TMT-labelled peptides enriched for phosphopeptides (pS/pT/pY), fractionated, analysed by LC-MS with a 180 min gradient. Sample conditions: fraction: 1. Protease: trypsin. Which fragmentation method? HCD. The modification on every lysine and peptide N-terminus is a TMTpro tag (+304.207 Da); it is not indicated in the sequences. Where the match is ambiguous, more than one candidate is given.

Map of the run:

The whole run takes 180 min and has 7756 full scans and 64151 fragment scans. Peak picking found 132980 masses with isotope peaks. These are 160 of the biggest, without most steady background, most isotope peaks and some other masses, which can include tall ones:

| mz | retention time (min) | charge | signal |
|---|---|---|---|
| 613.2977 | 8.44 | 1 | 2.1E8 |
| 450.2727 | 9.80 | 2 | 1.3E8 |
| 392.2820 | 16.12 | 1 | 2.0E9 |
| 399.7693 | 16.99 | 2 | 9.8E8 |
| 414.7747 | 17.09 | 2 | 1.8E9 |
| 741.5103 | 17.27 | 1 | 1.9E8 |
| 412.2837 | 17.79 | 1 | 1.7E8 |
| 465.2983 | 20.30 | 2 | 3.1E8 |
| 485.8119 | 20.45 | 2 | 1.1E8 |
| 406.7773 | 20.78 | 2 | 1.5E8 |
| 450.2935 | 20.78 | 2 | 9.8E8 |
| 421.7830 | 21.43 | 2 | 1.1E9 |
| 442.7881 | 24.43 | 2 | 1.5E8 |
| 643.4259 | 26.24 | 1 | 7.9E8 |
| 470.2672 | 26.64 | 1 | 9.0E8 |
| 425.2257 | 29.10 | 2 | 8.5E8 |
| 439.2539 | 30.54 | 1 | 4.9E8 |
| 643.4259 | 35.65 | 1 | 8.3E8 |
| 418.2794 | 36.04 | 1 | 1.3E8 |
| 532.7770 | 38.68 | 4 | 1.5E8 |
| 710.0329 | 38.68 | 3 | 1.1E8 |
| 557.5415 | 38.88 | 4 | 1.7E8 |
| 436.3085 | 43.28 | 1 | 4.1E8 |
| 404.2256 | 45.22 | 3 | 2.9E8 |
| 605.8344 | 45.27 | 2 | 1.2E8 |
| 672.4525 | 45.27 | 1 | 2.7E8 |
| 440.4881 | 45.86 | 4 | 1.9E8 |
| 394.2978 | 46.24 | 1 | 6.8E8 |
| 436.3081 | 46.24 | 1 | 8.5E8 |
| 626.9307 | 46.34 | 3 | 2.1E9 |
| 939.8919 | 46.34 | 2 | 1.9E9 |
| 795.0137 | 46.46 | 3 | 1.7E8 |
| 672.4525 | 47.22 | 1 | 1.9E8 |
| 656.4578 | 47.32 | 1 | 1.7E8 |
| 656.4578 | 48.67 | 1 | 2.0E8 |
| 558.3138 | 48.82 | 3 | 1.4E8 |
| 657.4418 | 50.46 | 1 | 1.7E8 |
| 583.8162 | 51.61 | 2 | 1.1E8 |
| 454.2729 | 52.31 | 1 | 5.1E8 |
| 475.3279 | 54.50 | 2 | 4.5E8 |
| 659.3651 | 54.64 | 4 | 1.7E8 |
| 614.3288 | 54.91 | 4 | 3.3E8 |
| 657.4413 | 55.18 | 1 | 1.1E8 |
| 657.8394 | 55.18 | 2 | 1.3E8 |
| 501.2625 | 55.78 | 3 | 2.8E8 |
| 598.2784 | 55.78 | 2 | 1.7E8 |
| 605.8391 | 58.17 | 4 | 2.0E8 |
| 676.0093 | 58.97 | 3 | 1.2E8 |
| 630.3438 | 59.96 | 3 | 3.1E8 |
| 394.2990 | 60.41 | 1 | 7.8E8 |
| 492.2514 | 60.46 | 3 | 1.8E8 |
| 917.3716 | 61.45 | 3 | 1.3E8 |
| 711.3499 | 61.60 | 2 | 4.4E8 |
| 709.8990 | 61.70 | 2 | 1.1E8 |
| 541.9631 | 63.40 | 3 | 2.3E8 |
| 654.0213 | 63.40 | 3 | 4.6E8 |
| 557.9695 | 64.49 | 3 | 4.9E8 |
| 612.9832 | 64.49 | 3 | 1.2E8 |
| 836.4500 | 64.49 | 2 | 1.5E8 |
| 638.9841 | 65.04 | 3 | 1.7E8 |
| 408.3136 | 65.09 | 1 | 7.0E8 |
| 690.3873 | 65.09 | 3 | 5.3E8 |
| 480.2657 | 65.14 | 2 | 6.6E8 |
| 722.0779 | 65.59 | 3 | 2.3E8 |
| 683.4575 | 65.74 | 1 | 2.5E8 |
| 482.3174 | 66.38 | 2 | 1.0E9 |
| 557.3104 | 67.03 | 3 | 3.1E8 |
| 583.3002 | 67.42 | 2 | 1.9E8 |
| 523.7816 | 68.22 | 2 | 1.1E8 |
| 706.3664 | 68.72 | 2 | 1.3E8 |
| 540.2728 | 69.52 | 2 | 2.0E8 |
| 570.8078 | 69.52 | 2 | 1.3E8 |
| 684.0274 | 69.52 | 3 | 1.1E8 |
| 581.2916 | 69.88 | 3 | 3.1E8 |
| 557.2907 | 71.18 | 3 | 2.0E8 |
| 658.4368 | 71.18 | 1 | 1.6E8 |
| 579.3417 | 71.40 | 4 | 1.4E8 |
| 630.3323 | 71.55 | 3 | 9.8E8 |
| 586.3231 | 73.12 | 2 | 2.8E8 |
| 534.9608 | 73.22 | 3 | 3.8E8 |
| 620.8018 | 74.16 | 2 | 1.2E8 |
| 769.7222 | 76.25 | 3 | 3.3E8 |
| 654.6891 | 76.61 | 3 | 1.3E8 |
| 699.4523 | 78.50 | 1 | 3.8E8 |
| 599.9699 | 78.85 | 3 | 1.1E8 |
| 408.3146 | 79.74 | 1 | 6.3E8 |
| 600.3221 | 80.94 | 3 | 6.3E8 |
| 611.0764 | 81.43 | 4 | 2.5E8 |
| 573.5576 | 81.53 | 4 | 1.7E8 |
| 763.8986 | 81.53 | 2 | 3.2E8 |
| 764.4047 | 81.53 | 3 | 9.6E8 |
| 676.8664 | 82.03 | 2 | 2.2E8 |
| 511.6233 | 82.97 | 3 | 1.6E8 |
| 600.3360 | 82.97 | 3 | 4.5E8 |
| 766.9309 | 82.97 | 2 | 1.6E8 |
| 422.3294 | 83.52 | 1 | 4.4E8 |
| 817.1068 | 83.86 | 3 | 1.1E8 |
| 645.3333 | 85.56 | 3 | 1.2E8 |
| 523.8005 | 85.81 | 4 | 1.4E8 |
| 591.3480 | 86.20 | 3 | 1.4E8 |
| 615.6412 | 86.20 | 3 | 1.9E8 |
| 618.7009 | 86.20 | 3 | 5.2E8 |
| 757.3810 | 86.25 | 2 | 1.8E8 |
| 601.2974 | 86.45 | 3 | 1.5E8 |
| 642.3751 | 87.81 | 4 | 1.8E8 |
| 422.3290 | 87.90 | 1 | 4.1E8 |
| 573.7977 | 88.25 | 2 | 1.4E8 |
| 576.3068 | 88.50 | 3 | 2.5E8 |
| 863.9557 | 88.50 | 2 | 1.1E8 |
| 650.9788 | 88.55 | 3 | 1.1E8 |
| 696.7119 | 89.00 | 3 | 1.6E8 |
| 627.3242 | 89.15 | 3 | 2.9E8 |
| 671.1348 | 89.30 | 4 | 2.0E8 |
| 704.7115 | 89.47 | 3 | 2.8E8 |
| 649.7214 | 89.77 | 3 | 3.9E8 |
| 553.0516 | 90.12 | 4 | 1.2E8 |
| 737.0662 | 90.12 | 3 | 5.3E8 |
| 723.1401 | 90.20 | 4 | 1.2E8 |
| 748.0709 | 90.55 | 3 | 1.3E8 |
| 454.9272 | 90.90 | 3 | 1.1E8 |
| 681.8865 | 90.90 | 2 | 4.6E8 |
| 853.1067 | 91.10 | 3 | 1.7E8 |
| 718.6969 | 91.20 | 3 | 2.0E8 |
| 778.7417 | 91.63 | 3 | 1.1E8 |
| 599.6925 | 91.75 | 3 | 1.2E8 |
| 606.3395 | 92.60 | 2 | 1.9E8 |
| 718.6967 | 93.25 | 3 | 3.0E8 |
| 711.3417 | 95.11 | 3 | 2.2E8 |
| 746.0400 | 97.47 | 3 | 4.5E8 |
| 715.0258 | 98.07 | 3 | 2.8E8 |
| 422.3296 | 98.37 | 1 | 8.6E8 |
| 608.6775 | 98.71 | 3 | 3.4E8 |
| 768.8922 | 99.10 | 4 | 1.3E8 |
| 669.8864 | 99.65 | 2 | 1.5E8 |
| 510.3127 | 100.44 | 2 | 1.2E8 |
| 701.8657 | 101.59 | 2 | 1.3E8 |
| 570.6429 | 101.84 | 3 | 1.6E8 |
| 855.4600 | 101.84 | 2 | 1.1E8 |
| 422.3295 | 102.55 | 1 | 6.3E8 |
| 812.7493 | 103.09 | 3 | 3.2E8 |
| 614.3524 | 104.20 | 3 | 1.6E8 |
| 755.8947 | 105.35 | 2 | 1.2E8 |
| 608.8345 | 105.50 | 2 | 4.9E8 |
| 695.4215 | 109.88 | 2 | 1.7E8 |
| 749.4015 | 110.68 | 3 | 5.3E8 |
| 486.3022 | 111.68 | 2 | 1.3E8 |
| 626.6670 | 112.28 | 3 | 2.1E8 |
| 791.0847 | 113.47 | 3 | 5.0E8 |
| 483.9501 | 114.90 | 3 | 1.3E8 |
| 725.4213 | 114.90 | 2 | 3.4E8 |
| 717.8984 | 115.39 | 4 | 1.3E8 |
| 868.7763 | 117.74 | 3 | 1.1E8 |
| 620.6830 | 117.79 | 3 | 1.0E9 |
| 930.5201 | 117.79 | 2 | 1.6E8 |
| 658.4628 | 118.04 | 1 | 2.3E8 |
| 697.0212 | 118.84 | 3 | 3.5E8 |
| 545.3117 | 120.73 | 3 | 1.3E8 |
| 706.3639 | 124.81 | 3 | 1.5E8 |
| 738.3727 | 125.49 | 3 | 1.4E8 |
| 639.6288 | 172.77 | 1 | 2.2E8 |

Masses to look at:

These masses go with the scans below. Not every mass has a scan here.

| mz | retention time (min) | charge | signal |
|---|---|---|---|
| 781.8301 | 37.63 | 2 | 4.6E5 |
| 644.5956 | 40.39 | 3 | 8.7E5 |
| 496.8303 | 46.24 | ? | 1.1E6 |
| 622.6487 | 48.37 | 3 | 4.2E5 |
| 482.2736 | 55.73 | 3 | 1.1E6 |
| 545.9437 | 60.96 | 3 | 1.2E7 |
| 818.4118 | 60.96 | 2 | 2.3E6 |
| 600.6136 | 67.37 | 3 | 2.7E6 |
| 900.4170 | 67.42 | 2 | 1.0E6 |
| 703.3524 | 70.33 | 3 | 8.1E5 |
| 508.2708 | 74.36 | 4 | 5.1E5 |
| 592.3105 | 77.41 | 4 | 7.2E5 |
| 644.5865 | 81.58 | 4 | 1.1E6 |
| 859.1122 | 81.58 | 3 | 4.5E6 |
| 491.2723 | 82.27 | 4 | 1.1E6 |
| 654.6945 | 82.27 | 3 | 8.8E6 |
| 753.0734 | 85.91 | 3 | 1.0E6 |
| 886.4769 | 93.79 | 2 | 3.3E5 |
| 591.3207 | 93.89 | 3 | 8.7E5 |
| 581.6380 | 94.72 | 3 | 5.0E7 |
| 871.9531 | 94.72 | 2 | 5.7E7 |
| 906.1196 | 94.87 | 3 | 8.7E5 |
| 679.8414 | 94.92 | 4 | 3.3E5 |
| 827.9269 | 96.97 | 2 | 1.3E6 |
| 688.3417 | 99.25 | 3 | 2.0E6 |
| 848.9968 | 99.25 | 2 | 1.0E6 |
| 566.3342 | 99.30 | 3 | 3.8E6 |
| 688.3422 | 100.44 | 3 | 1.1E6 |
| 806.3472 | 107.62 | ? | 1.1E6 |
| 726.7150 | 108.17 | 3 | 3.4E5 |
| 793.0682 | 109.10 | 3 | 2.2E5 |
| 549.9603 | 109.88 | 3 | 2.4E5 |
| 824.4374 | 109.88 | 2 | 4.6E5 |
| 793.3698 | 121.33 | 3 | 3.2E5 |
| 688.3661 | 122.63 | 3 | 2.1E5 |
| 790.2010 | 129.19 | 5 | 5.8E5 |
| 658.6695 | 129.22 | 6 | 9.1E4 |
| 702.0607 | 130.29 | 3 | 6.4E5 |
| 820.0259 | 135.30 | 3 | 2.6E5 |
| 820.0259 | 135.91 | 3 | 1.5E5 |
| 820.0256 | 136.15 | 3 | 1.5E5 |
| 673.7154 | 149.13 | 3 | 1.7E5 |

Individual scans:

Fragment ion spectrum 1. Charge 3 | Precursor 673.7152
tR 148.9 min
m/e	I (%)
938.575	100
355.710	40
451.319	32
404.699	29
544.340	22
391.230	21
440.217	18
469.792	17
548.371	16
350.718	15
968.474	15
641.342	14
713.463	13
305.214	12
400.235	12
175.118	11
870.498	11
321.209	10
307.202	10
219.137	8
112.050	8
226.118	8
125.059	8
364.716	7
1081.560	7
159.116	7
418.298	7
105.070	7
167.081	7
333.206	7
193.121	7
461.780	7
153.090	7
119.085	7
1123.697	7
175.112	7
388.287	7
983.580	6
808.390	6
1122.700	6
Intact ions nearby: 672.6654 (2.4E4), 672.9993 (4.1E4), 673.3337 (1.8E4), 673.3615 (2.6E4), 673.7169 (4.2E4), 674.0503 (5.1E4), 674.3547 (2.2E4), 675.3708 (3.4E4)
Annotated peaks: 175.118 y1 +R; 713.463 y6; 938.575 y8 +PQ; 469.792 y8^2; 1122.700 y10 +AL; 968.474 b7; 1081.560 b8 +L; 544.340 b3-H3PO4; 808.390 b5-H2O; 870.498 b7-H3PO4; 983.580 b8-H3PO4; 305.214 tag ion; 1123.697 y10 isotope
Peptide call: GLS(+79.97)PSAALPQAQLLLR
Match confidence: probable
Also possible: none in contention

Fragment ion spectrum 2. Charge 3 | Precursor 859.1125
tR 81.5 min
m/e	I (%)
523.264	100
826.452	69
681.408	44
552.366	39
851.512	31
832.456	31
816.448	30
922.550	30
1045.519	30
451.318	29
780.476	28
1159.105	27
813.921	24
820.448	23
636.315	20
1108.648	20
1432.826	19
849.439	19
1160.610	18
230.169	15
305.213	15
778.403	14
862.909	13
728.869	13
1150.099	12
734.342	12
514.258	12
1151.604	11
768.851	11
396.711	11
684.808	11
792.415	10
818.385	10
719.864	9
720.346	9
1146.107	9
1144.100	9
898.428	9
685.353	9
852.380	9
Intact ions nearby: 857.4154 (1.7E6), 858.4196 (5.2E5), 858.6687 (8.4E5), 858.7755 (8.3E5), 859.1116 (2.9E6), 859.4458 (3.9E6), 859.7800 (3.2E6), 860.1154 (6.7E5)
Annotated peaks: 451.318 y1 +K; 552.366 y2 +T; 681.408 y3 +E; 780.476 y4 +V; 851.512 y5 +A; 922.550 y6 +A; 1108.648 y8 +SV; 1432.826 y11 +PQV; 636.315 b3 +SED; 792.415 b4 +R; 396.711 b4^2; 684.808 b9^2; 734.342 b10^2 +V; 862.909 b13^2 +SVA; 898.428 b14^2 +A; 1045.519 b7-H3PO4; 523.264 b7-H3PO4^2; 685.353 b10-H3PO4^2; 728.869 b11-H3PO4^2; 768.851 b11-H2O^2; 778.403 b12-H3PO4^2; 818.385 b12-H2O^2; 813.921 b13-H3PO4^2; 849.439 b14-H3PO4^2; 826.452 p-H3PO4^3; 305.213 tag ion
Peptide call: SEDRPSS(+79.97)PQVSVAAVETK
Match confidence: probable
Also possible: SEDRPS(+79.97)SPQVSVAAVETK - outside chance

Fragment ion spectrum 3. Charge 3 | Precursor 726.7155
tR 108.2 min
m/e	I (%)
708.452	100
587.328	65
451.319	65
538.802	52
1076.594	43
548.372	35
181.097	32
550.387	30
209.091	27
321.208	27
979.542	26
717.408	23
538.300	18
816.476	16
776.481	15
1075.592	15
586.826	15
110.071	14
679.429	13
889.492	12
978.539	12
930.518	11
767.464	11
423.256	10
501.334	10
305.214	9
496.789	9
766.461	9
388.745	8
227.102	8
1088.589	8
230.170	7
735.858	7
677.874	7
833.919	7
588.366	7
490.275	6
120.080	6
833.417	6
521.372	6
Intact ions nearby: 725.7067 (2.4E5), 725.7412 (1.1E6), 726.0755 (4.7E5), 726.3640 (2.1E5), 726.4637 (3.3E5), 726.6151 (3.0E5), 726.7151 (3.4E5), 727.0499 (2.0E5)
Annotated peaks: 451.319 y1 +K; 550.387 y2 +V; 679.429 y3 +E; 776.481 y4 +P; 388.745 y4^2; 501.334 b2 +PV; 588.366 b3 +S; 717.408 b4 +E; 816.476 b5 +V; 930.518 b6 +N; 1088.589 b8 +TG; 423.256 y5-H3PO4^2; 496.789 y6-H3PO4^2; 120.080 immonium F; 305.214 tag ion
Peptide call: PVSEVNTGFS(+79.97)PEVK
Match confidence: secure
Also possible: none in contention

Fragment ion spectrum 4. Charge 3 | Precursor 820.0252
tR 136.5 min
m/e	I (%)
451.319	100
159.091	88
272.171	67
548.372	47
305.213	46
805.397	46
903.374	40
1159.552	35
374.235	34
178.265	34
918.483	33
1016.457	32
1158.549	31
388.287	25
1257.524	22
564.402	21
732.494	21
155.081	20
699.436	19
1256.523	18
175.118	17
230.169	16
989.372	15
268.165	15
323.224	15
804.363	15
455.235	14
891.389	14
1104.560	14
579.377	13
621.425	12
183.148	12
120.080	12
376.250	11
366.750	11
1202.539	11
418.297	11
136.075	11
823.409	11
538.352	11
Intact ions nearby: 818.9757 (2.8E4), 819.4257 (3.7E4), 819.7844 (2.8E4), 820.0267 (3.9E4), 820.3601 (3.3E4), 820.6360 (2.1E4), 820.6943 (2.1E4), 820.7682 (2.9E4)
Annotated peaks: 175.118 y1 +R; 272.171 y2 +P; 989.372 y8; 1256.523 y11 +PGL; 903.374 b6; 1016.457 b7 +I; 1202.539 b8 +W; 455.235 y4-H3PO4; 804.363 y7-H3PO4; 891.389 y8-H3PO4; 1158.549 y11-H3PO4; 805.397 b6-H3PO4; 918.483 b7-H3PO4; 1104.560 b8-H3PO4; 155.081 internal PG; 268.165 internal PGL; 136.075 immonium Y; 159.091 immonium W; 305.213 tag ion; 1159.552 y11-H3PO4 isotope; 1257.524 y11 isotope
Peptide call: S(+79.97)ATSGDIWPGLSAYDNS(+79.97)PR
Match confidence: uncertain
Also possible: SATS(+79.97)GDIWPGLSAYDNS(+79.97)PR - outside chance; SAT(+79.97)SGDIWPGLSAYDNS(+79.97)PR - outside chance

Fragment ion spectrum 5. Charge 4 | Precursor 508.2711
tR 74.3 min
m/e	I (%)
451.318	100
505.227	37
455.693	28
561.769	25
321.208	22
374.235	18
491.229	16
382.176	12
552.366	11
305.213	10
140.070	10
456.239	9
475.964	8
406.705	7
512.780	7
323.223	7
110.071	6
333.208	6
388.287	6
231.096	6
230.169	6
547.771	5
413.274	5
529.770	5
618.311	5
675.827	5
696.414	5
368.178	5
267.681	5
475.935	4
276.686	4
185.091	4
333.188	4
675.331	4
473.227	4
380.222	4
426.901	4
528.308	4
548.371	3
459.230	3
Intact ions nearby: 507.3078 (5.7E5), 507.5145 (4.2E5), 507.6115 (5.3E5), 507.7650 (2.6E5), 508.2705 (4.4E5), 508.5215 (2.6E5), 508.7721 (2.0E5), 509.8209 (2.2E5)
Annotated peaks: 451.318 y1 +K; 552.366 y2 +T; 276.686 y2^2; 382.176 b4^2; 455.693 b5^2 +M(+15.99); 505.227 b6^2 +V; 561.769 b7^2 +I; 618.311 b8^2 +L; 675.827 b9^2 +D; 267.681 y2-H2O^2; 528.308 b3-H3PO4; 333.188 b4-H3PO4^2; 406.705 b5-H3PO4^2; 456.239 b6-H3PO4^2; 512.780 b7-H3PO4^2; 110.071 immonium H; 305.213 tag ion
Peptide call: S(+79.97)PGHM(+15.99)VILDQTK
Match confidence: secure
Also possible: none in contention

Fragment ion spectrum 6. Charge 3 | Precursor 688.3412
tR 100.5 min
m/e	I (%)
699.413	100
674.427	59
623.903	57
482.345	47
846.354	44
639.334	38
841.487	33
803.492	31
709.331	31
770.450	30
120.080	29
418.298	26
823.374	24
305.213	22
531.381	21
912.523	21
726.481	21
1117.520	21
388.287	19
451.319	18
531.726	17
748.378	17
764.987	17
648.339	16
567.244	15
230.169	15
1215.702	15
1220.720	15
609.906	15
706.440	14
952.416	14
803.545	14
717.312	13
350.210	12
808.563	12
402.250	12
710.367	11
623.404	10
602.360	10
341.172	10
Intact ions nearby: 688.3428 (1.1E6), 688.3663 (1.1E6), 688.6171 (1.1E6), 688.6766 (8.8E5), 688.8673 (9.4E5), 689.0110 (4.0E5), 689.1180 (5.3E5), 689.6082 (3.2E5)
Annotated peaks: 602.360 y6; 699.413 y7 +P; 350.210 y7^2; 770.450 y8 +A; 841.487 y9 +A; 912.523 y10 +A; 717.312 b4; 846.354 b5 +E; 748.378 b5-H3PO4; 120.080 immonium F; 305.213 tag ion
Peptide call: SS(+79.97)SAEFSAAAAPGSALVR
Match confidence: uncertain
Also possible: SSS(+79.97)AEFSAAAAPGSALVR - outside chance; S(+79.97)SSAEFSAAAAPGSALVR - outside chance

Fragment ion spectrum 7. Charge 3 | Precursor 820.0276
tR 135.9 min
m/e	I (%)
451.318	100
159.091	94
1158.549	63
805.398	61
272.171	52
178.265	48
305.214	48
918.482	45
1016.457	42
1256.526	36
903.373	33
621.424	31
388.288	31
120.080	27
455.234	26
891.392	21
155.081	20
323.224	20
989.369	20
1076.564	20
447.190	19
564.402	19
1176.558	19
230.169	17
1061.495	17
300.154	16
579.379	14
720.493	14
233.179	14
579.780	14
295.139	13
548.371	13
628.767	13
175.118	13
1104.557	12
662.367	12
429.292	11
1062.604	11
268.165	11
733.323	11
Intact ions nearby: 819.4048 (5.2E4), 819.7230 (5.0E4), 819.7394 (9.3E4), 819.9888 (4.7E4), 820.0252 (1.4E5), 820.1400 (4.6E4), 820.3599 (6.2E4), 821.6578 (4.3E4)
Annotated peaks: 175.118 y1 +R; 272.171 y2 +P; 989.369 y8; 1256.526 y11 +PGL; 628.767 y11^2; 903.373 b6; 1016.457 b7 +I; 455.234 y4-H3PO4; 733.323 y6-H3PO4; 891.392 y8-H3PO4; 1061.495 y10-H3PO4; 1158.549 y11-H3PO4; 579.780 y11-H3PO4^2; 805.398 b6-H3PO4; 918.482 b7-H3PO4; 1104.557 b8-H3PO4; 155.081 internal PG; 268.165 internal PGL; 159.091 immonium W; 305.214 tag ion
Peptide call: SATS(+79.97)GDIWPGLSAYDNS(+79.97)PR
Match confidence: uncertain
Also possible: SAT(+79.97)SGDIWPGLSAYDNS(+79.97)PR - outside chance; S(+79.97)ATSGDIWPGLSAYDNS(+79.97)PR - outside chance

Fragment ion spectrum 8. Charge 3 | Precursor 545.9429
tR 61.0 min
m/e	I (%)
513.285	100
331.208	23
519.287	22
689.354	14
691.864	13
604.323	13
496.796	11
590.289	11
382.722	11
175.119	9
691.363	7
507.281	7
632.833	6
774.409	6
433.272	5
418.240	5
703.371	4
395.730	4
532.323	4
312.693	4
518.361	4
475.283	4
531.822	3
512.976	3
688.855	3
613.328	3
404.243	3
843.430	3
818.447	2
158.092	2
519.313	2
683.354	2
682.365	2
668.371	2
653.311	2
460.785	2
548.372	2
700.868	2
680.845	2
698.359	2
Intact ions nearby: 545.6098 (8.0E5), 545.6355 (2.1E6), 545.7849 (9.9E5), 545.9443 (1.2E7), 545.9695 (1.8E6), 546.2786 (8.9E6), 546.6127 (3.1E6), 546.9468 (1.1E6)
Annotated peaks: 175.119 y1 +R; 331.208 y3 +GV; 590.289 y6 +GSD; 703.371 y7 +L; 774.409 y8 +A; 312.693 b2^2 +YR; 653.311 b9^2; 158.092 y1-NH3; 843.430 y9-H3PO4; 382.722 b4-H3PO4^2; 418.240 b5-H3PO4^2; 604.323 b9-H3PO4^2; 632.833 b10-H3PO4^2; 682.365 b11-H3PO4^2; 513.285 p-H3PO4^3
Peptide call: YRAS(+79.97)ALGSDGVR
Match confidence: secure
Also possible: none in contention

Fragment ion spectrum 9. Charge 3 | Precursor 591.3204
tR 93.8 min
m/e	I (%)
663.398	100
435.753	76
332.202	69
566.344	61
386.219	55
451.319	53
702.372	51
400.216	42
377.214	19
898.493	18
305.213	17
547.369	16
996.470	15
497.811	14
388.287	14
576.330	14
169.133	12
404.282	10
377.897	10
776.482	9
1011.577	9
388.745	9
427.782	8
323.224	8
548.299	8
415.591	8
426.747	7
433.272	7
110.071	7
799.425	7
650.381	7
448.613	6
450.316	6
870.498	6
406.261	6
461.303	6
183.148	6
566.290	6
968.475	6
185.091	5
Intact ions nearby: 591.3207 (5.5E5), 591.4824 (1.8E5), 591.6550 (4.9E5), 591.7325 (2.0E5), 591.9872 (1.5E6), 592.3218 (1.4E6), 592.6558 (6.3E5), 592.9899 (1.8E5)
Annotated peaks: 451.319 y1 +K; 566.344 y2 +D; 663.398 y3 +P; 332.202 y3^2; 776.482 y4 +L; 388.745 y4^2; 404.282 b1 +V; 461.303 b2 +G; 576.330 b3 +D; 996.470 b7; 702.372 b5-H3PO4; 799.425 b6-H3PO4; 898.493 b7-H3PO4; 1011.577 b8-H3PO4; 968.475 a7; 305.213 tag ion
Peptide call: VGDGS(+79.97)PVLPDK
Match confidence: secure
Also possible: none in contention

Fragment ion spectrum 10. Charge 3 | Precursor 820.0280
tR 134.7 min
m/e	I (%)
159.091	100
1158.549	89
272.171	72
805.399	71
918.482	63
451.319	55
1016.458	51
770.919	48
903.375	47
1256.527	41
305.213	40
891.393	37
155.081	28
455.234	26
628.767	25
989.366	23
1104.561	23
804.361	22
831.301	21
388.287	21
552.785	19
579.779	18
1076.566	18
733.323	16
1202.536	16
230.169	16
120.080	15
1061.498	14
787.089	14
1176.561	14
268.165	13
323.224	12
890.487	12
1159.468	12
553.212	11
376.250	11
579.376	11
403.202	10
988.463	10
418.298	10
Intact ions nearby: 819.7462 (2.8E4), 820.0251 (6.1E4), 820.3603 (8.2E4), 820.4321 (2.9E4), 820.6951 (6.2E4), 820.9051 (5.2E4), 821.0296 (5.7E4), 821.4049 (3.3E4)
Annotated peaks: 272.171 y2 +PR; 553.212 y4 +NS(+79.97); 831.301 y6 +YD; 989.366 y8 +SA; 1159.468 y10 +GL; 1256.527 y11 +P; 628.767 y11^2; 903.375 b6; 1016.458 b7 +I; 1202.536 b8 +W; 455.234 y4-H3PO4; 733.323 y6-H3PO4; 804.361 y7-H3PO4; 891.393 y8-H3PO4; 1061.498 y10-H3PO4; 1158.549 y11-H3PO4; 579.779 y11-H3PO4^2; 805.399 b6-H3PO4; 918.482 b7-H3PO4; 1104.561 b8-H3PO4; 988.463 a7; 155.081 internal PG; 268.165 internal PGL; 159.091 immonium W; 305.213 tag ion
Peptide call: SATS(+79.97)GDIWPGLSAYDNS(+79.97)PR
Match confidence: uncertain
Also possible: SAT(+79.97)SGDIWPGLSAYDNS(+79.97)PR - outside chance; S(+79.97)ATSGDIWPGLSAYDNS(+79.97)PR - outside chance

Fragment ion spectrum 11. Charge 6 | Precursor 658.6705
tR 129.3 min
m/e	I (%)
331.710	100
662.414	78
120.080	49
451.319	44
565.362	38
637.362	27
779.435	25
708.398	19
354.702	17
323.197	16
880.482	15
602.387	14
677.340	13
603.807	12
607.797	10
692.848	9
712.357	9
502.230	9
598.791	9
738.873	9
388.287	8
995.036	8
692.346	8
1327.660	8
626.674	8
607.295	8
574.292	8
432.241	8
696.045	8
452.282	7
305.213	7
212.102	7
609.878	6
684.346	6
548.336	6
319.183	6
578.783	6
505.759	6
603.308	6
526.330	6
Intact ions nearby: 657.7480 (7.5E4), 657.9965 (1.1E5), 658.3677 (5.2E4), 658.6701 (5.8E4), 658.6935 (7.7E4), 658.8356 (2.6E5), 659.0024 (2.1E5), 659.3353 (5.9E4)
Annotated peaks: 451.319 y1 +K; 565.362 y2 +N; 662.414 y3 +P; 331.710 y3^2; 452.282 b1 +F; 637.362 b3 +GQ; 708.398 b4 +A; 779.435 b5 +A; 880.482 b6 +T; 548.336 y2-NH3; 323.197 y3-NH3^2; 212.102 internal PN; 502.230 internal PGAEF; 120.080 immonium F; 305.213 tag ion
Peptide call: FGQAATM(+15.99)EGIGAIGGT(+79.97)PPAFNRPAPGAEFAPNK
Match confidence: probable
Also possible: none in contention

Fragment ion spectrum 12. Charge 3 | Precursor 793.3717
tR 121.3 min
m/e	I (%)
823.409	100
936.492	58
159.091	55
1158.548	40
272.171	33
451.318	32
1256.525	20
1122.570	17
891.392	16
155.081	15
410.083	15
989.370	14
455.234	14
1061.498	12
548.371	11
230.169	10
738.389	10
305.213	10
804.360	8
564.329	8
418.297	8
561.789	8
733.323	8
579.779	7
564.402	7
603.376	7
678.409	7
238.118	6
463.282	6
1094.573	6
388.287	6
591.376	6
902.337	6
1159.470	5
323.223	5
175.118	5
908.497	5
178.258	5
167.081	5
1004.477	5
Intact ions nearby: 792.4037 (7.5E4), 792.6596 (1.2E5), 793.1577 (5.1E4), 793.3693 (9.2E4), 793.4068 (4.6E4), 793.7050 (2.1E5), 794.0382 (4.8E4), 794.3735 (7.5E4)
Annotated peaks: 175.118 y1 +R; 272.171 y2 +P; 902.337 y7; 989.370 y8 +S; 1159.470 y10 +GL; 1256.525 y11 +P; 463.282 b2 +SA; 564.329 b3 +T; 823.409 b6 +SGD; 936.492 b7 +I; 1122.570 b8 +W; 455.234 y4-H3PO4; 733.323 y6-H3PO4; 804.360 y7-H3PO4; 891.392 y8-H3PO4; 1004.477 y9-H3PO4; 1061.498 y10-H3PO4; 1158.548 y11-H3PO4; 579.779 y11-H3PO4^2; 908.497 a7; 1094.573 a8; 155.081 internal PG; 159.091 immonium W; 305.213 tag ion
Peptide call: SATSGDIWPGLSAYDNS(+79.97)PR
Match confidence: secure
Also possible: none in contention

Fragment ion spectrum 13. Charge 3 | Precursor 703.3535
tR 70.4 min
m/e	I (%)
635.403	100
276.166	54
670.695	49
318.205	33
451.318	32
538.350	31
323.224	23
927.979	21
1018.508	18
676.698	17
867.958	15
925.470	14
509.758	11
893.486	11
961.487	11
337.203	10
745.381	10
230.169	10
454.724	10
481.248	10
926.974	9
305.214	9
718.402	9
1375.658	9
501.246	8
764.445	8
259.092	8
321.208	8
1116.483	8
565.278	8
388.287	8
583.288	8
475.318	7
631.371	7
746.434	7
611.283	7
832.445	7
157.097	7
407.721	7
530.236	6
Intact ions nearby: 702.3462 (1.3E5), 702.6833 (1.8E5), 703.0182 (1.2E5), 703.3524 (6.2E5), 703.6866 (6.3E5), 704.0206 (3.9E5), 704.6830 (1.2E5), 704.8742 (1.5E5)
Annotated peaks: 451.318 y1 +K; 538.350 y2 +S; 635.403 y3 +P; 318.205 y3^2; 764.445 y4 +E; 893.486 y5 +E; 475.318 b2 +GI; 1116.483 b8; 746.434 y4-H2O; 631.371 b4-H3PO4; 718.402 b5-H3PO4; 832.445 b6-H3PO4; 961.487 b7-H3PO4; 1018.508 b8-H3PO4; 1375.658 b11-H3PO4; 670.695 p-H3PO4^3; 157.097 internal GV; 259.092 internal EE; 305.214 tag ion
Peptide call: GIS(+79.97)SSNEGVEEPSK
Match confidence: uncertain
Also possible: GISS(+79.97)SNEGVEEPSK - uncertain; GISSS(+79.97)NEGVEEPSK - outside chance

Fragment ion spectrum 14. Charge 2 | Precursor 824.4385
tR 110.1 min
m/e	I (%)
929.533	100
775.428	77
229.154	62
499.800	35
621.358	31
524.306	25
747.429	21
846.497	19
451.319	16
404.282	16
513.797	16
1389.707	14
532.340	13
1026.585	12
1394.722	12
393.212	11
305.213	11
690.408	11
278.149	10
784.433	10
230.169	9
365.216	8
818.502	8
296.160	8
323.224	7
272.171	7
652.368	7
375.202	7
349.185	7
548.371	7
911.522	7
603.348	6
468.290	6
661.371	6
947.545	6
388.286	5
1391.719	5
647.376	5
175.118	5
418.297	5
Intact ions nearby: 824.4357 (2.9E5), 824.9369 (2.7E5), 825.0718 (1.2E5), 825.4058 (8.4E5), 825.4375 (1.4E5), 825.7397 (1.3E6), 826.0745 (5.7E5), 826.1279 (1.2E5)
Annotated peaks: 229.154 y2 +PL; 524.306 y5 +PPT; 621.358 y6 +P; 404.282 b1 +V; 532.340 b2 +Q; 690.408 b4 +GT; 747.429 b5 +G; 846.497 b6 +V; 603.348 y6-H2O; 929.533 b7-H3PO4; 1026.585 b8-H3PO4; 818.502 a6; 278.149 internal PPT-H2O; 296.160 internal PPT; 393.212 internal PPPT; 305.213 tag ion
Peptide call: VQGTGVT(+79.97)PPPTPL
Match confidence: secure
Also possible: none in contention

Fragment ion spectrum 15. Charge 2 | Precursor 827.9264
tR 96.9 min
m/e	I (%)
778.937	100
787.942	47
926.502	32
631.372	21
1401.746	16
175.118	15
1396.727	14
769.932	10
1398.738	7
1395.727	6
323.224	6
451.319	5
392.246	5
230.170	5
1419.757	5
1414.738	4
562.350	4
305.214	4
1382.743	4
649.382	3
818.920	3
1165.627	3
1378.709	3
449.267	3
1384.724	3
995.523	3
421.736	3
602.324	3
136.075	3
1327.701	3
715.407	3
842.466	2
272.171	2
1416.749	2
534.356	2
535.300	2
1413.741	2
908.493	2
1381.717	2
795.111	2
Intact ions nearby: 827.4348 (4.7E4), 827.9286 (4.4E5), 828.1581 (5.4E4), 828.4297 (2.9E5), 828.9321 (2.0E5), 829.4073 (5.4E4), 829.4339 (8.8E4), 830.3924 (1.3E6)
Annotated peaks: 175.118 y1 +R; 602.324 y5; 715.407 y6 +L; 926.502 y8 +PN; 392.246 b1 +S; 449.267 b2 +G; 562.350 b3 +L; 908.493 y8-H2O; 995.523 y9-H3PO4; 1165.627 y11-H3PO4; 631.372 b4-H3PO4; 842.466 b6-H3PO4; 1382.743 b11-H3PO4; 534.356 a3; 778.937 p-H3PO4^2; 818.920 p-H2O^2; 305.214 tag ion
Peptide call: SGLS(+79.97)PNLNVVDR
Match confidence: secure
Also possible: none in contention

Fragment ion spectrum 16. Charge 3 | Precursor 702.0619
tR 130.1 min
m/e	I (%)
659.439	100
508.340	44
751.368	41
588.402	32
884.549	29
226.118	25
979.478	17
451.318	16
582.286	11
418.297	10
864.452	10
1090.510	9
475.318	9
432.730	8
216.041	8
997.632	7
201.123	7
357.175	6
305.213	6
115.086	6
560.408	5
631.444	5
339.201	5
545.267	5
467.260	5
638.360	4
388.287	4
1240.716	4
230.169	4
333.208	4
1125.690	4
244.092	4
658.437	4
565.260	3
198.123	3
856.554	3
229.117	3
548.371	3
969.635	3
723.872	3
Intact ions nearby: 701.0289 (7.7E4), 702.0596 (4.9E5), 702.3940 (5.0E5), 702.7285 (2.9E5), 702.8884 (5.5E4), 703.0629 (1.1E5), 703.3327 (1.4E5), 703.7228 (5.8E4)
Annotated peaks: 451.318 y1 +K; 508.340 y2 +G; 751.368 y3 +Y(+79.97); 864.452 y4 +L; 432.730 y4^2; 979.478 y5 +D; 418.297 b1 +L; 475.318 b2 +G; 588.402 b3 +L; 659.439 b4 +A; 884.549 b6 +PQ; 997.632 b7 +I; 1125.690 b8 +Q; 1240.716 b9 +D; 1090.510 y6-NH3; 545.267 y6-H2O^2; 560.408 a3; 631.444 a4; 856.554 a6; 969.635 a7; 198.123 internal PQ-CO; 201.123 internal DL-CO; 226.118 internal PQ; 229.117 internal DL; 244.092 internal QD; 339.201 internal PQI; 357.175 internal IQD; 467.260 internal PQIQ; 582.286 internal PQIQD; 216.041 immonium Y(ph); 305.213 tag ion
Peptide call: LGLAPQIQDLY(+79.97)GK
Match confidence: secure
Also possible: none in contention

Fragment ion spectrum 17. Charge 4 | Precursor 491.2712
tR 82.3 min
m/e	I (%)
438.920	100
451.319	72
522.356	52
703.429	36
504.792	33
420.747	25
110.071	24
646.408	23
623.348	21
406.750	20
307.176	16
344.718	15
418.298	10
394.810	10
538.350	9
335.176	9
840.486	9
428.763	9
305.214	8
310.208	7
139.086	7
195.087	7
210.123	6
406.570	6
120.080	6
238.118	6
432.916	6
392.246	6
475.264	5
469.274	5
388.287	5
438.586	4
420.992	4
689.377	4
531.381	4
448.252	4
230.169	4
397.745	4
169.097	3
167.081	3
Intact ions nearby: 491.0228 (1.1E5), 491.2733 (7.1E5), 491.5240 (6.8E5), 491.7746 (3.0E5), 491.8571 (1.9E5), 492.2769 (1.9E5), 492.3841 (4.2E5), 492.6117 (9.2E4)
Annotated peaks: 451.319 y1 +K; 522.356 y2 +A; 310.208 y3^2 +P; 418.298 b1 +L; 531.381 b2 +L; 646.408 b3 +D; 703.429 b4 +G; 840.486 b5 +H; 420.747 b5^2; 469.274 b6^2 +P; 504.792 b7^2 +A; 344.718 y4-H3PO4^2; 428.763 y6-H3PO4^2; 623.348 b10-H3PO4^2; 169.097 internal PA; 195.087 internal GH; 110.071 immonium H; 305.214 tag ion
Peptide call: LLDGHPAPAS(+79.97)PAK
Match confidence: secure
Also possible: none in contention

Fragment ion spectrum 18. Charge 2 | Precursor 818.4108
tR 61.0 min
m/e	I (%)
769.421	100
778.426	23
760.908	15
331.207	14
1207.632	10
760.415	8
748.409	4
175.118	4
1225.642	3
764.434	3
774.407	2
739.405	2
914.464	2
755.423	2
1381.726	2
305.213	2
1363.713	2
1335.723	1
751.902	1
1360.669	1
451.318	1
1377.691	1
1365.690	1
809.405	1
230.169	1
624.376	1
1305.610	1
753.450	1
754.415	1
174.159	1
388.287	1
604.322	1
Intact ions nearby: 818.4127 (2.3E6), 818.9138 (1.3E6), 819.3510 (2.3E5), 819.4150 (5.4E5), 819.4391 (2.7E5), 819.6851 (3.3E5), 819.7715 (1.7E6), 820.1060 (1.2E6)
The same neutral mass as scan 8, at another charge and at about the same time. The peaks in common include scan 8's y1, y3 and y8.
Annotated peaks: 175.118 y1 +R; 331.207 y3 +GV; 774.407 y8; 624.376 b2 +YR; 1305.610 b9; 914.464 y10-H3PO4; 764.434 b4-H3PO4; 1207.632 b9-H3PO4; 604.322 b9-H3PO4^2; 1363.713 b11-H3PO4; 769.421 p-H3PO4^2; 809.405 p-H2O^2; 305.213 tag ion
Peptide call: YRAS(+79.97)ALGSDGVR
Match confidence: favoured
Also possible: none in contention

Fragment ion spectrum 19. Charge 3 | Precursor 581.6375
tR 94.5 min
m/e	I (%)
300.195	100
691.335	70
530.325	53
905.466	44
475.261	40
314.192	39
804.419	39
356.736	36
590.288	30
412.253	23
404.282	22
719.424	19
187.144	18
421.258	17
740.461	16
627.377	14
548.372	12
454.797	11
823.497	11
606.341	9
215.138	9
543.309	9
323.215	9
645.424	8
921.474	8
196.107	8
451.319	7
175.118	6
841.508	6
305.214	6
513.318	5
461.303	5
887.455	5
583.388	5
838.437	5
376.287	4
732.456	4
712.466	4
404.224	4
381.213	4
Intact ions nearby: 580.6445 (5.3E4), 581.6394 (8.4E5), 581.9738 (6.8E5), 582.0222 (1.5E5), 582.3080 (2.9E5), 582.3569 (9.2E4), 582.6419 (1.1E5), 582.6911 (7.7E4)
Annotated peaks: 175.118 y1 +R; 404.224 y3 +QT; 475.261 y4 +A; 590.288 y5 +D; 691.335 y6 +T; 804.419 y7 +L; 905.466 y8 +T; 404.282 b1 +V; 461.303 b2 +G; 838.437 b5 +S(+79.97)PL; 887.455 y8-H2O; 530.325 b3-H3PO4; 627.377 b4-H3PO4; 740.461 b5-H3PO4; 841.508 b6-H3PO4; 921.474 b6-H2O; 376.287 a1; 187.144 internal LT-CO; 215.138 internal LT; 305.214 tag ion
Peptide call: VGS(+79.97)PLTLTDAQTR
Match confidence: secure
Also possible: none in contention

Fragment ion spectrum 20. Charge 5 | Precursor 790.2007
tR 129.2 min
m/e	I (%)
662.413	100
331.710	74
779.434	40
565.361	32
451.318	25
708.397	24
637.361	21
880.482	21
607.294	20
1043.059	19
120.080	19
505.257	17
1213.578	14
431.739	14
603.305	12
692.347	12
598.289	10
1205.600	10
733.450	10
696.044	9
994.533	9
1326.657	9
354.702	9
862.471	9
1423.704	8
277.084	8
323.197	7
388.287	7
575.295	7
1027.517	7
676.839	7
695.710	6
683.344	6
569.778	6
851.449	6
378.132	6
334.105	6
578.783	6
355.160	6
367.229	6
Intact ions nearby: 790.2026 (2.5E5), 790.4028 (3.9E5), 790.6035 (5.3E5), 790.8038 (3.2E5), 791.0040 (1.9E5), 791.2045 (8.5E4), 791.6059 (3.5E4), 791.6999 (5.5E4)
The same neutral mass as scan 11, at another charge and at about the same time. Shared peaks include that scan's b3, b4, b5, b6, y1, y2, y3 and y3^2.
Annotated peaks: 451.318 y1 +K; 565.361 y2 +N; 662.413 y3 +P; 331.710 y3^2; 733.450 y4 +A; 367.229 y4^2; 994.533 y16^2; 1043.059 y17^2 +P; 695.710 y17^3; 637.361 b3 +FGQ; 708.397 b4 +A; 779.434 b5 +A; 880.482 b6 +T; 1027.517 b7 +M(+15.99); 1213.578 b9 +EG; 1326.657 b10 +I; 323.197 y3-NH3^2; 862.471 b6-H2O; 277.084 internal M(+15.99)E; 334.105 internal M(+15.99)EG; 355.160 internal PGAE; 378.132 internal TM(+15.99)E; 120.080 immonium F; 696.044 y17^3 isotope
Peptide call: FGQAATM(+15.99)EGIGAIGGT(+79.97)PPAFNRPAPGAEFAPNK
Match confidence: probable
Also possible: none in contention

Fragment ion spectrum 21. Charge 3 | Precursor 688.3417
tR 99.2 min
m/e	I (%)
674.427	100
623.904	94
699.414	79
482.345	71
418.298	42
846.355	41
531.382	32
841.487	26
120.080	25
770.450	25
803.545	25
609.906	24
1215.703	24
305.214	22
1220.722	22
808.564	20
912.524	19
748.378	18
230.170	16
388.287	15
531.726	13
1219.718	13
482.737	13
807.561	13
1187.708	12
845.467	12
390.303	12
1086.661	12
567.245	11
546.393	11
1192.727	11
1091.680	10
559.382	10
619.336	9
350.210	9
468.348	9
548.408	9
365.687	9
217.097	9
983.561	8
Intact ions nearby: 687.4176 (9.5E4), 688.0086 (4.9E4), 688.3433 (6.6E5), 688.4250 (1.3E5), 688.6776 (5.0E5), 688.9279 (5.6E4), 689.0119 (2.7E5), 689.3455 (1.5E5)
Annotated peaks: 699.414 y7; 350.210 y7^2; 770.450 y8 +A; 841.487 y9 +A; 912.524 y10 +A; 983.561 y11 +A; 846.355 b5; 619.336 b4-H3PO4; 748.378 b5-H3PO4; 120.080 immonium F; 305.214 tag ion
Peptide call: SS(+79.97)SAEFSAAAAPGSALVR
Match confidence: outside chance
Also possible: SSS(+79.97)AEFSAAAAPGSALVR - outside chance; S(+79.97)SSAEFSAAAAPGSALVR - outside chance

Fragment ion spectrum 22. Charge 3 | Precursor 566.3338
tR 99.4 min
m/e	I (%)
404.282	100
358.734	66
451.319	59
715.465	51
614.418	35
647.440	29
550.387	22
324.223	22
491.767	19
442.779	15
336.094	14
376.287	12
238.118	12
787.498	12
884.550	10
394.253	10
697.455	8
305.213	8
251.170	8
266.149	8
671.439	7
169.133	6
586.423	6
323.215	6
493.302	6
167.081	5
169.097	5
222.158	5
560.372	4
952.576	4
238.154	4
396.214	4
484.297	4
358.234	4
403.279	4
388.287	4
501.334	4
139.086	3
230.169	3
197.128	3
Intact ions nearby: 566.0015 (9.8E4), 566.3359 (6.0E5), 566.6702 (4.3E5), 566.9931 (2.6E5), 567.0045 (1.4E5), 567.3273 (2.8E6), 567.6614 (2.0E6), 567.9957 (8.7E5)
Annotated peaks: 451.319 y1 +K; 550.387 y2 +V; 647.440 y3 +P; 324.223 y3^2; 491.767 y6^2 +PAS(+79.97); 404.282 b1 +V; 501.334 b2 +P; 614.418 b3 +I; 715.465 b4 +T; 358.734 y4-H3PO4^2; 787.498 y5-H3PO4; 394.253 y5-H3PO4^2; 884.550 y6-H3PO4; 442.779 y6-H3PO4^2; 493.302 y7-H3PO4^2; 697.455 b4-H2O; 952.576 b7-H3PO4; 376.287 a1; 586.423 a3; 169.097 internal PA; 169.133 internal PV-CO; 197.128 internal PV; 336.094 internal PAS(+79.97); 305.213 tag ion
Peptide call: VPITPAS(+79.97)PVK
Match confidence: secure
Also possible: none in contention

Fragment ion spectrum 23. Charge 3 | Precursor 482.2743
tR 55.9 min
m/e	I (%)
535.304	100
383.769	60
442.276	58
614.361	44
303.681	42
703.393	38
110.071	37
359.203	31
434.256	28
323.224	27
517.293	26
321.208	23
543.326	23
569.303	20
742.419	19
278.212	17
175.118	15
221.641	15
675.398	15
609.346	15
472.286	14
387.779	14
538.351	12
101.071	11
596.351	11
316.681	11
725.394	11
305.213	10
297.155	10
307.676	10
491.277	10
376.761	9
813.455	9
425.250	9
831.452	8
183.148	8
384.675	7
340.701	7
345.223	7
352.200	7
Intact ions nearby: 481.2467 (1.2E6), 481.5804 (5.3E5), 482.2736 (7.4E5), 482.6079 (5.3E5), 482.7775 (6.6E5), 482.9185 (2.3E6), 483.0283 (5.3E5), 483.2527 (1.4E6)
Annotated peaks: 175.118 y1 +R; 345.223 y3 +LG; 442.276 y4 +P; 221.641 y4^2; 543.326 y5 +T; 614.361 y6 +A; 742.419 y7 +Q; 813.455 y8 +A; 434.256 b1 +E; 535.304 b2 +T; 703.393 b4 +PA; 831.452 b5 +Q; 425.250 y4-NH3; 596.351 y6-H2O; 725.394 y7-NH3; 517.293 b2-H2O; 675.398 a4; 297.155 internal PAQ; 101.071 immonium Q; 305.213 tag ion
Peptide call: ETPAQATPLGR
Match confidence: secure
Also possible: none in contention

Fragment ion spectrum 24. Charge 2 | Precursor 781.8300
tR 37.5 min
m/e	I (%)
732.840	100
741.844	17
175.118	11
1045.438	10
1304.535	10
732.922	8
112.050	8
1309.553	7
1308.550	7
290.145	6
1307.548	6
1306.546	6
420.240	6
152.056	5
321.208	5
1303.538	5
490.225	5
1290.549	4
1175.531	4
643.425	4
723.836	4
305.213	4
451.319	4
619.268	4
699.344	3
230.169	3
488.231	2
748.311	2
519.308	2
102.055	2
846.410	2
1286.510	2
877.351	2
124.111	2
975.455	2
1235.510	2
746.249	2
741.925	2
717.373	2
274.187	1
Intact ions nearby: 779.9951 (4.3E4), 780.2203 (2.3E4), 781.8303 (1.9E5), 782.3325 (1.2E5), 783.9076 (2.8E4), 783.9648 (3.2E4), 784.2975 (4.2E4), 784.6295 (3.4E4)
Annotated peaks: 175.118 y1 +R; 290.145 y2 +D; 490.225 y4 +AE; 619.268 y5 +E; 748.311 y6 +E; 877.351 y7 +E; 420.240 b1 +D; 519.308 b2 +V; 1045.438 y9-H3PO4; 717.373 b4-H3PO4; 846.410 b5-H3PO4; 975.455 b6-H3PO4; 1175.531 b8-H3PO4; 732.840 p-H3PO4^2; 102.055 immonium E; 305.213 tag ion
Peptide call: DVS(+79.97)EEEAEDR
Match confidence: secure
Also possible: none in contention

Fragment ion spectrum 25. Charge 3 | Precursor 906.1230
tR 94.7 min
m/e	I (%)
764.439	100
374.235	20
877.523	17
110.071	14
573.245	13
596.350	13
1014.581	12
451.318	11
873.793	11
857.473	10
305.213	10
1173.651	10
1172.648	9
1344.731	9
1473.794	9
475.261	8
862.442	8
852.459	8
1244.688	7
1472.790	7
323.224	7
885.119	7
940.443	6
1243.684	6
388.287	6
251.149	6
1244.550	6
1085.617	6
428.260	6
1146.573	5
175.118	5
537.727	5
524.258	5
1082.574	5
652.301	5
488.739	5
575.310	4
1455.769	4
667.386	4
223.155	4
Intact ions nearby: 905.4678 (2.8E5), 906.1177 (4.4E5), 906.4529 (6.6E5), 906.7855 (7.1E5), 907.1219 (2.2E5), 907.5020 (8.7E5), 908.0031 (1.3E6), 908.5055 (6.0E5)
Annotated peaks: 175.118 y1 +R; 428.260 y4 +PVG; 596.350 y6 +PA; 667.386 y7 +A; 764.439 y8 +P; 877.523 y9 +L; 1014.581 y10 +H; 1085.617 y11 +A; 1172.648 y12 +S; 1243.684 y13 +A; 1344.731 y14 +T; 1472.790 y15 +Q; 1244.550 b8; 1455.769 y15-NH3; 652.301 b3-H2O; 1146.573 b8-H3PO4; 223.155 internal HL-CO; 251.149 internal HL; 110.071 immonium H; 305.213 tag ion; 1173.651 y12 isotope; 1244.688 y13 isotope; 1473.794 y15 isotope
Peptide call: S(+79.97)PTM(+15.99)EQAVQTASAHLPAPAPVGR
Match confidence: secure
Also possible: none in contention

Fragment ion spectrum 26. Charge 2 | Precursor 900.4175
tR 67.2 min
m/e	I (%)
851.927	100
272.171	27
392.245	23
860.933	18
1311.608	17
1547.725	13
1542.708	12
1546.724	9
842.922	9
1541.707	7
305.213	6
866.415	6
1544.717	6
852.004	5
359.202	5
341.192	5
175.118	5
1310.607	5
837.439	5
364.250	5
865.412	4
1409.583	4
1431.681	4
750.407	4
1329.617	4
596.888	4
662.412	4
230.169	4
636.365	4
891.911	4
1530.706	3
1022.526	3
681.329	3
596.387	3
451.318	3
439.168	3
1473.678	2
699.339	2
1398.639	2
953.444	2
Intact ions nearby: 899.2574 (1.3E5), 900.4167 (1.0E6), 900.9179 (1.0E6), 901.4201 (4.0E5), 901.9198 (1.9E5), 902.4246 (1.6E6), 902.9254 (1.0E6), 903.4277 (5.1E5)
Annotated peaks: 175.118 y1 +R; 272.171 y2 +P; 359.202 y3 +S; 699.339 y6 +PQD; 392.245 b1 +S; 636.365 b3 +PF; 750.407 b4 +N; 837.439 b5 +S; 341.192 y3-H2O; 681.329 y6-H2O; 865.412 y8-H3PO4; 1310.607 y12-H3PO4; 364.250 a1; 305.213 tag ion
Peptide call: SPFNSPS(+79.97)PQDSPR
Match confidence: probable
Also possible: SPFNSPSPQDS(+79.97)PR - outside chance

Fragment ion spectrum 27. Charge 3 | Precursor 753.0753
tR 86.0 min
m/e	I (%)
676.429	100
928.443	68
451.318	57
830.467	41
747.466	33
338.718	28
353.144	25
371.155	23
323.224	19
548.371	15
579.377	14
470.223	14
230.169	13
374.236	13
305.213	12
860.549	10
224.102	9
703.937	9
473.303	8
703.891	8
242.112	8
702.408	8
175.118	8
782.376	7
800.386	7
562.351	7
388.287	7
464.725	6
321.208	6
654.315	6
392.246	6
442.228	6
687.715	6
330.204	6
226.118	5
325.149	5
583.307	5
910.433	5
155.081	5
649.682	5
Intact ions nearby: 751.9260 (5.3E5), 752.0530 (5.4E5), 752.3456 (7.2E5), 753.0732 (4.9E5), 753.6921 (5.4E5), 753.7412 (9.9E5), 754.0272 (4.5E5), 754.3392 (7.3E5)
Annotated peaks: 451.318 y1 +K; 579.377 y2 +Q; 676.429 y3 +P; 338.718 y3^2; 747.466 y4 +A; 374.236 y4^2; 860.549 y5 +I; 392.246 b1 +S; 800.386 b4 +VT(+79.97)Q; 928.443 b5 +Q; 562.351 y2-NH3; 330.204 y3-NH3^2; 473.303 b2-H2O; 654.315 b3-H2O; 702.408 b4-H3PO4; 782.376 b4-H2O; 830.467 b5-H3PO4; 910.433 b5-H2O; 155.081 internal PG; 224.102 internal PGS-H2O; 226.118 internal QP; 242.112 internal PGS; 371.155 internal PGSE; 470.223 internal PGSEV; 583.307 internal PGSEVI; 305.213 tag ion
Peptide call: SVT(+79.97)QQPGSEVIAPQK
Match confidence: outside chance
Also possible: S(+79.97)VTQQPGSEVIAPQK - outside chance

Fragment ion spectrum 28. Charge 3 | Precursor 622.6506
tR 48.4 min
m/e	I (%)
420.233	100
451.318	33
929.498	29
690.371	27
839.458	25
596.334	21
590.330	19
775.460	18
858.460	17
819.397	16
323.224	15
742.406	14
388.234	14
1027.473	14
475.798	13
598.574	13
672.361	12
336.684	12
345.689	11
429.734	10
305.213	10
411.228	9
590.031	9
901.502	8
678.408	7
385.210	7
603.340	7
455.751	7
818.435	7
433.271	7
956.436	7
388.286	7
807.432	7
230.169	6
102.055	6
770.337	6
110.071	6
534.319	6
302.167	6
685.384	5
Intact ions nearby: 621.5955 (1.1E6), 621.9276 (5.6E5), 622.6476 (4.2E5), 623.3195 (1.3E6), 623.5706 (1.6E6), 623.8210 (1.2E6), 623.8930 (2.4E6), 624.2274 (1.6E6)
Annotated peaks: 451.318 y1 +K; 685.384 y3 +SM(+15.99); 742.406 y4 +G; 839.458 y5 +P; 420.233 y5^2; 455.751 y6^2 +A; 534.319 b2 +TQ; 956.436 b6; 1027.473 b7 +A; 678.408 y4-CH4SO; 775.460 y5-CH4SO; 388.234 y5-CH4SO^2; 411.228 y5-H2O^2; 603.340 b3-H3PO4; 690.371 b4-H3PO4; 770.337 b4-H2O; 858.460 b6-H3PO4; 929.498 b7-H3PO4; 305.213 tag ion
Peptide call: TQS(+79.97)SPAAPGSM(+15.99)K
Match confidence: uncertain
Also possible: TQSS(+79.97)PAAPGSM(+15.99)K - uncertain

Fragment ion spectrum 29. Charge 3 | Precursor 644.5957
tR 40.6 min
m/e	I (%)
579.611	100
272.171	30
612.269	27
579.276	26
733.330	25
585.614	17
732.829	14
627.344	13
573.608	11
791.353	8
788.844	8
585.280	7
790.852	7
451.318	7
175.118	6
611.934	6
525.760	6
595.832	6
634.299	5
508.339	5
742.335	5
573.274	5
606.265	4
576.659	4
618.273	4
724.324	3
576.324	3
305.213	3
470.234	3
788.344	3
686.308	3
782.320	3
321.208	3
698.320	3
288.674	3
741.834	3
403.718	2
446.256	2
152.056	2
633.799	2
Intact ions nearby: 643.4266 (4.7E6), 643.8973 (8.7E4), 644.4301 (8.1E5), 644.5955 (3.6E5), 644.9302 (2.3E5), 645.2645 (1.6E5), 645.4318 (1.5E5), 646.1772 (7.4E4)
Annotated peaks: 175.118 y1 +R; 272.171 y2 +P; 288.674 b2^2 +RD; 618.273 b7^2; 470.234 y4-H3PO4; 686.308 y6-H3PO4; 525.760 b6-H3PO4^2; 633.799 b8-H3PO4^2; 698.320 b9-H3PO4^2; 611.934 p-H3PO4^3; 305.213 tag ion
Peptide call: RDEEFS(+79.97)SEES(+79.97)PR
Match confidence: probable
Also possible: none in contention

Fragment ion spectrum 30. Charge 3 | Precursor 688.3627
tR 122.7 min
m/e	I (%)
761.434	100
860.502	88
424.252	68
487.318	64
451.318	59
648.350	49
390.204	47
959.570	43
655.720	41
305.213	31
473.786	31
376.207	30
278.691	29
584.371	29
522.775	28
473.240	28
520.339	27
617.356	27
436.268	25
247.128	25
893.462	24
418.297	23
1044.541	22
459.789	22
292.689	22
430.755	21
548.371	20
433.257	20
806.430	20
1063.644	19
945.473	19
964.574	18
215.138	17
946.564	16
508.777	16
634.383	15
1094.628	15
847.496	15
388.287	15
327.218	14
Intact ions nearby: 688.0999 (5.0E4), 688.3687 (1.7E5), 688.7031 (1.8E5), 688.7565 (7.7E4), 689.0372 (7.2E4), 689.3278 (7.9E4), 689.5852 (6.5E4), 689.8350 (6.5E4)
Annotated peaks: 451.318 y1 +K; 648.350 b3 +VDE; 761.434 b4 +I; 860.502 b5 +V; 959.570 b6 +V; 520.339 y2-H3PO4; 634.383 y3-H3PO4; 806.430 y5-H3PO4; 893.462 y6-H3PO4; 305.213 tag ion
Peptide call: VDEIVVLSGDNS(+79.97)K
Match confidence: probable
Also possible: none in contention

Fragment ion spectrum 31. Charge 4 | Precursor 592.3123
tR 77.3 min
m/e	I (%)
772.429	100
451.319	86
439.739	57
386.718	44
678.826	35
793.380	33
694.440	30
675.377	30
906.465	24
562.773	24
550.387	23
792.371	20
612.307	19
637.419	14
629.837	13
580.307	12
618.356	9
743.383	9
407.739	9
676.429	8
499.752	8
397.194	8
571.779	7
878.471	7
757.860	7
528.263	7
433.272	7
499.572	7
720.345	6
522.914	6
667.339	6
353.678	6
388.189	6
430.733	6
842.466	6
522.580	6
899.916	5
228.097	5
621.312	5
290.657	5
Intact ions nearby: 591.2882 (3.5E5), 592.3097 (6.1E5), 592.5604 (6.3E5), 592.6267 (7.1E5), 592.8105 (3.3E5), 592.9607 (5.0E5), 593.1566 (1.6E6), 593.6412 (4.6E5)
Annotated peaks: 451.319 y1 +K; 550.387 y2 +V; 637.419 y3 +S; 694.440 y4 +G; 499.752 b6^2; 528.263 b7^2 +G; 571.779 b8^2 +S; 621.312 b9^2 +V; 678.826 b10^2 +D; 757.860 b12^2 +TG; 676.429 y4-H2O; 562.773 b8-H2O^2; 612.307 b9-H2O^2; 629.837 b10-H3PO4^2; 720.345 b11-H2O^2; 792.371 b13-H2O^2; 899.916 b16-H2O^2
Peptide call: RAS(+79.97)DLAGSVDTGSAGSVK
Match confidence: favoured
Also possible: RASDLAGS(+79.97)VDTGSAGSVK - outside chance

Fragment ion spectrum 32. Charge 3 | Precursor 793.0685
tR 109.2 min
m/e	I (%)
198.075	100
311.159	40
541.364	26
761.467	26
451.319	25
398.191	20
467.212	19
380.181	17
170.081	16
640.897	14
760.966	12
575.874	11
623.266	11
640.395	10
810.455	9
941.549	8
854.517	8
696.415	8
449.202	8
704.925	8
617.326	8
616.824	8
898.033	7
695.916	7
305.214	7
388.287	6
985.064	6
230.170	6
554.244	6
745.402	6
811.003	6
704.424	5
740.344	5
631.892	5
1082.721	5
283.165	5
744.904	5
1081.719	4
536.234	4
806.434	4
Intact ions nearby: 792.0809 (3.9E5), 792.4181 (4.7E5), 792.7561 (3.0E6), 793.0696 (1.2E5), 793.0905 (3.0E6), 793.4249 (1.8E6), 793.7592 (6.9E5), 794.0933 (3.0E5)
Annotated peaks: 451.319 y1 +K; 616.824 y8^2; 806.434 b5-H3PO4; 305.214 tag ion; 617.326 y8^2 isotope
Peptide call: FS(+79.97)EGVLQPPSQDQEK
Match confidence: uncertain
Also possible: none in contention

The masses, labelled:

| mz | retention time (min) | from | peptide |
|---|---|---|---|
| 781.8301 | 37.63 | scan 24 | DVS(+79.97)EEEAEDR |
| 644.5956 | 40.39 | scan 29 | RDEEFS(+79.97)SEES(+79.97)PR |
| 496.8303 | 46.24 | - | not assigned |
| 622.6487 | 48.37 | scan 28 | TQS(+79.97)SPAAPGSM(+15.99)K (site uncertain) |
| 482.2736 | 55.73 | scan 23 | ETPAQATPLGR |
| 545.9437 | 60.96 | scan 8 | YRAS(+79.97)ALGSDGVR |
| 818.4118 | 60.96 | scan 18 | YRAS(+79.97)ALGSDGVR (uncertain) |
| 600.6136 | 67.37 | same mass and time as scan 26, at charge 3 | SPFNSPS(+79.97)PQDSPR (site uncertain) |
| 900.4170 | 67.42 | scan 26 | SPFNSPS(+79.97)PQDSPR (site uncertain) |
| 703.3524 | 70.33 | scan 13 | GIS(+79.97)SSNEGVEEPSK (site uncertain) |
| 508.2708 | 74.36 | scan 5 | S(+79.97)PGHM(+15.99)VILDQTK |
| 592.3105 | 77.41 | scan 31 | RAS(+79.97)DLAGSVDTGSAGSVK (uncertain) |
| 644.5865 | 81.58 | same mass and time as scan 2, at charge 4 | SEDRPSS(+79.97)PQVSVAAVETK (site uncertain) |
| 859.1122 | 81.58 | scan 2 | SEDRPSS(+79.97)PQVSVAAVETK (site uncertain) |
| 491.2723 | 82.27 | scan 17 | LLDGHPAPAS(+79.97)PAK |
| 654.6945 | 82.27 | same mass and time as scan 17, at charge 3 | LLDGHPAPAS(+79.97)PAK |
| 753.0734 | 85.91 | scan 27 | SVT(+79.97)QQPGSEVIAPQK (only a guess) |
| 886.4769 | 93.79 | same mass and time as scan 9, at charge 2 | VGDGS(+79.97)PVLPDK |
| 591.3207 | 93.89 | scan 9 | VGDGS(+79.97)PVLPDK |
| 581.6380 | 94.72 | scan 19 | VGS(+79.97)PLTLTDAQTR |
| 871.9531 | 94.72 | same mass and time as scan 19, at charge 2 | VGS(+79.97)PLTLTDAQTR |
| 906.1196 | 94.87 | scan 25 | S(+79.97)PTM(+15.99)EQAVQTASAHLPAPAPVGR |
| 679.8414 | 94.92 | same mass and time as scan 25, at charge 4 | S(+79.97)PTM(+15.99)EQAVQTASAHLPAPAPVGR |
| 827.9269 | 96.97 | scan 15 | SGLS(+79.97)PNLNVVDR |
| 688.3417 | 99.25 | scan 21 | SS(+79.97)SAEFSAAAAPGSALVR (site uncertain) |
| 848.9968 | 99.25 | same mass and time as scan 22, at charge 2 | VPITPAS(+79.97)PVK |
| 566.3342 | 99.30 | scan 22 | VPITPAS(+79.97)PVK |
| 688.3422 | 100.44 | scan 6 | SS(+79.97)SAEFSAAAAPGSALVR (site uncertain) |
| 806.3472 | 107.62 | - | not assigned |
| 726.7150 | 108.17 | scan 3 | PVSEVNTGFS(+79.97)PEVK |
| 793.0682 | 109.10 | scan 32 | FS(+79.97)EGVLQPPSQDQEK (only a guess) |
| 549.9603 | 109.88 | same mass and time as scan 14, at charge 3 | VQGTGVT(+79.97)PPPTPL |
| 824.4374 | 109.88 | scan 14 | VQGTGVT(+79.97)PPPTPL |
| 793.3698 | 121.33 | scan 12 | SATSGDIWPGLSAYDNS(+79.97)PR |
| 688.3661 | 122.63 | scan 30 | VDEIVVLSGDNS(+79.97)K |
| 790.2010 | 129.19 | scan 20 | FGQAATM(+15.99)EGIGAIGGT(+79.97)PPAFNRPAPGAEFAPNK |
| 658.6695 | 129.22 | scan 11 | FGQAATM(+15.99)EGIGAIGGT(+79.97)PPAFNRPAPGAEFAPNK |
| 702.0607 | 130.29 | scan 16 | LGLAPQIQDLY(+79.97)GK |
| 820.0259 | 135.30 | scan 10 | SATS(+79.97)GDIWPGLSAYDNS(+79.97)PR (site uncertain) |
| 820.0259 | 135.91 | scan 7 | SATS(+79.97)GDIWPGLSAYDNS(+79.97)PR (site uncertain) |
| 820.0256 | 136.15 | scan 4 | S(+79.97)ATSGDIWPGLSAYDNS(+79.97)PR (site uncertain) |
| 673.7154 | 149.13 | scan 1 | GLS(+79.97)PSAALPQAQLLLR |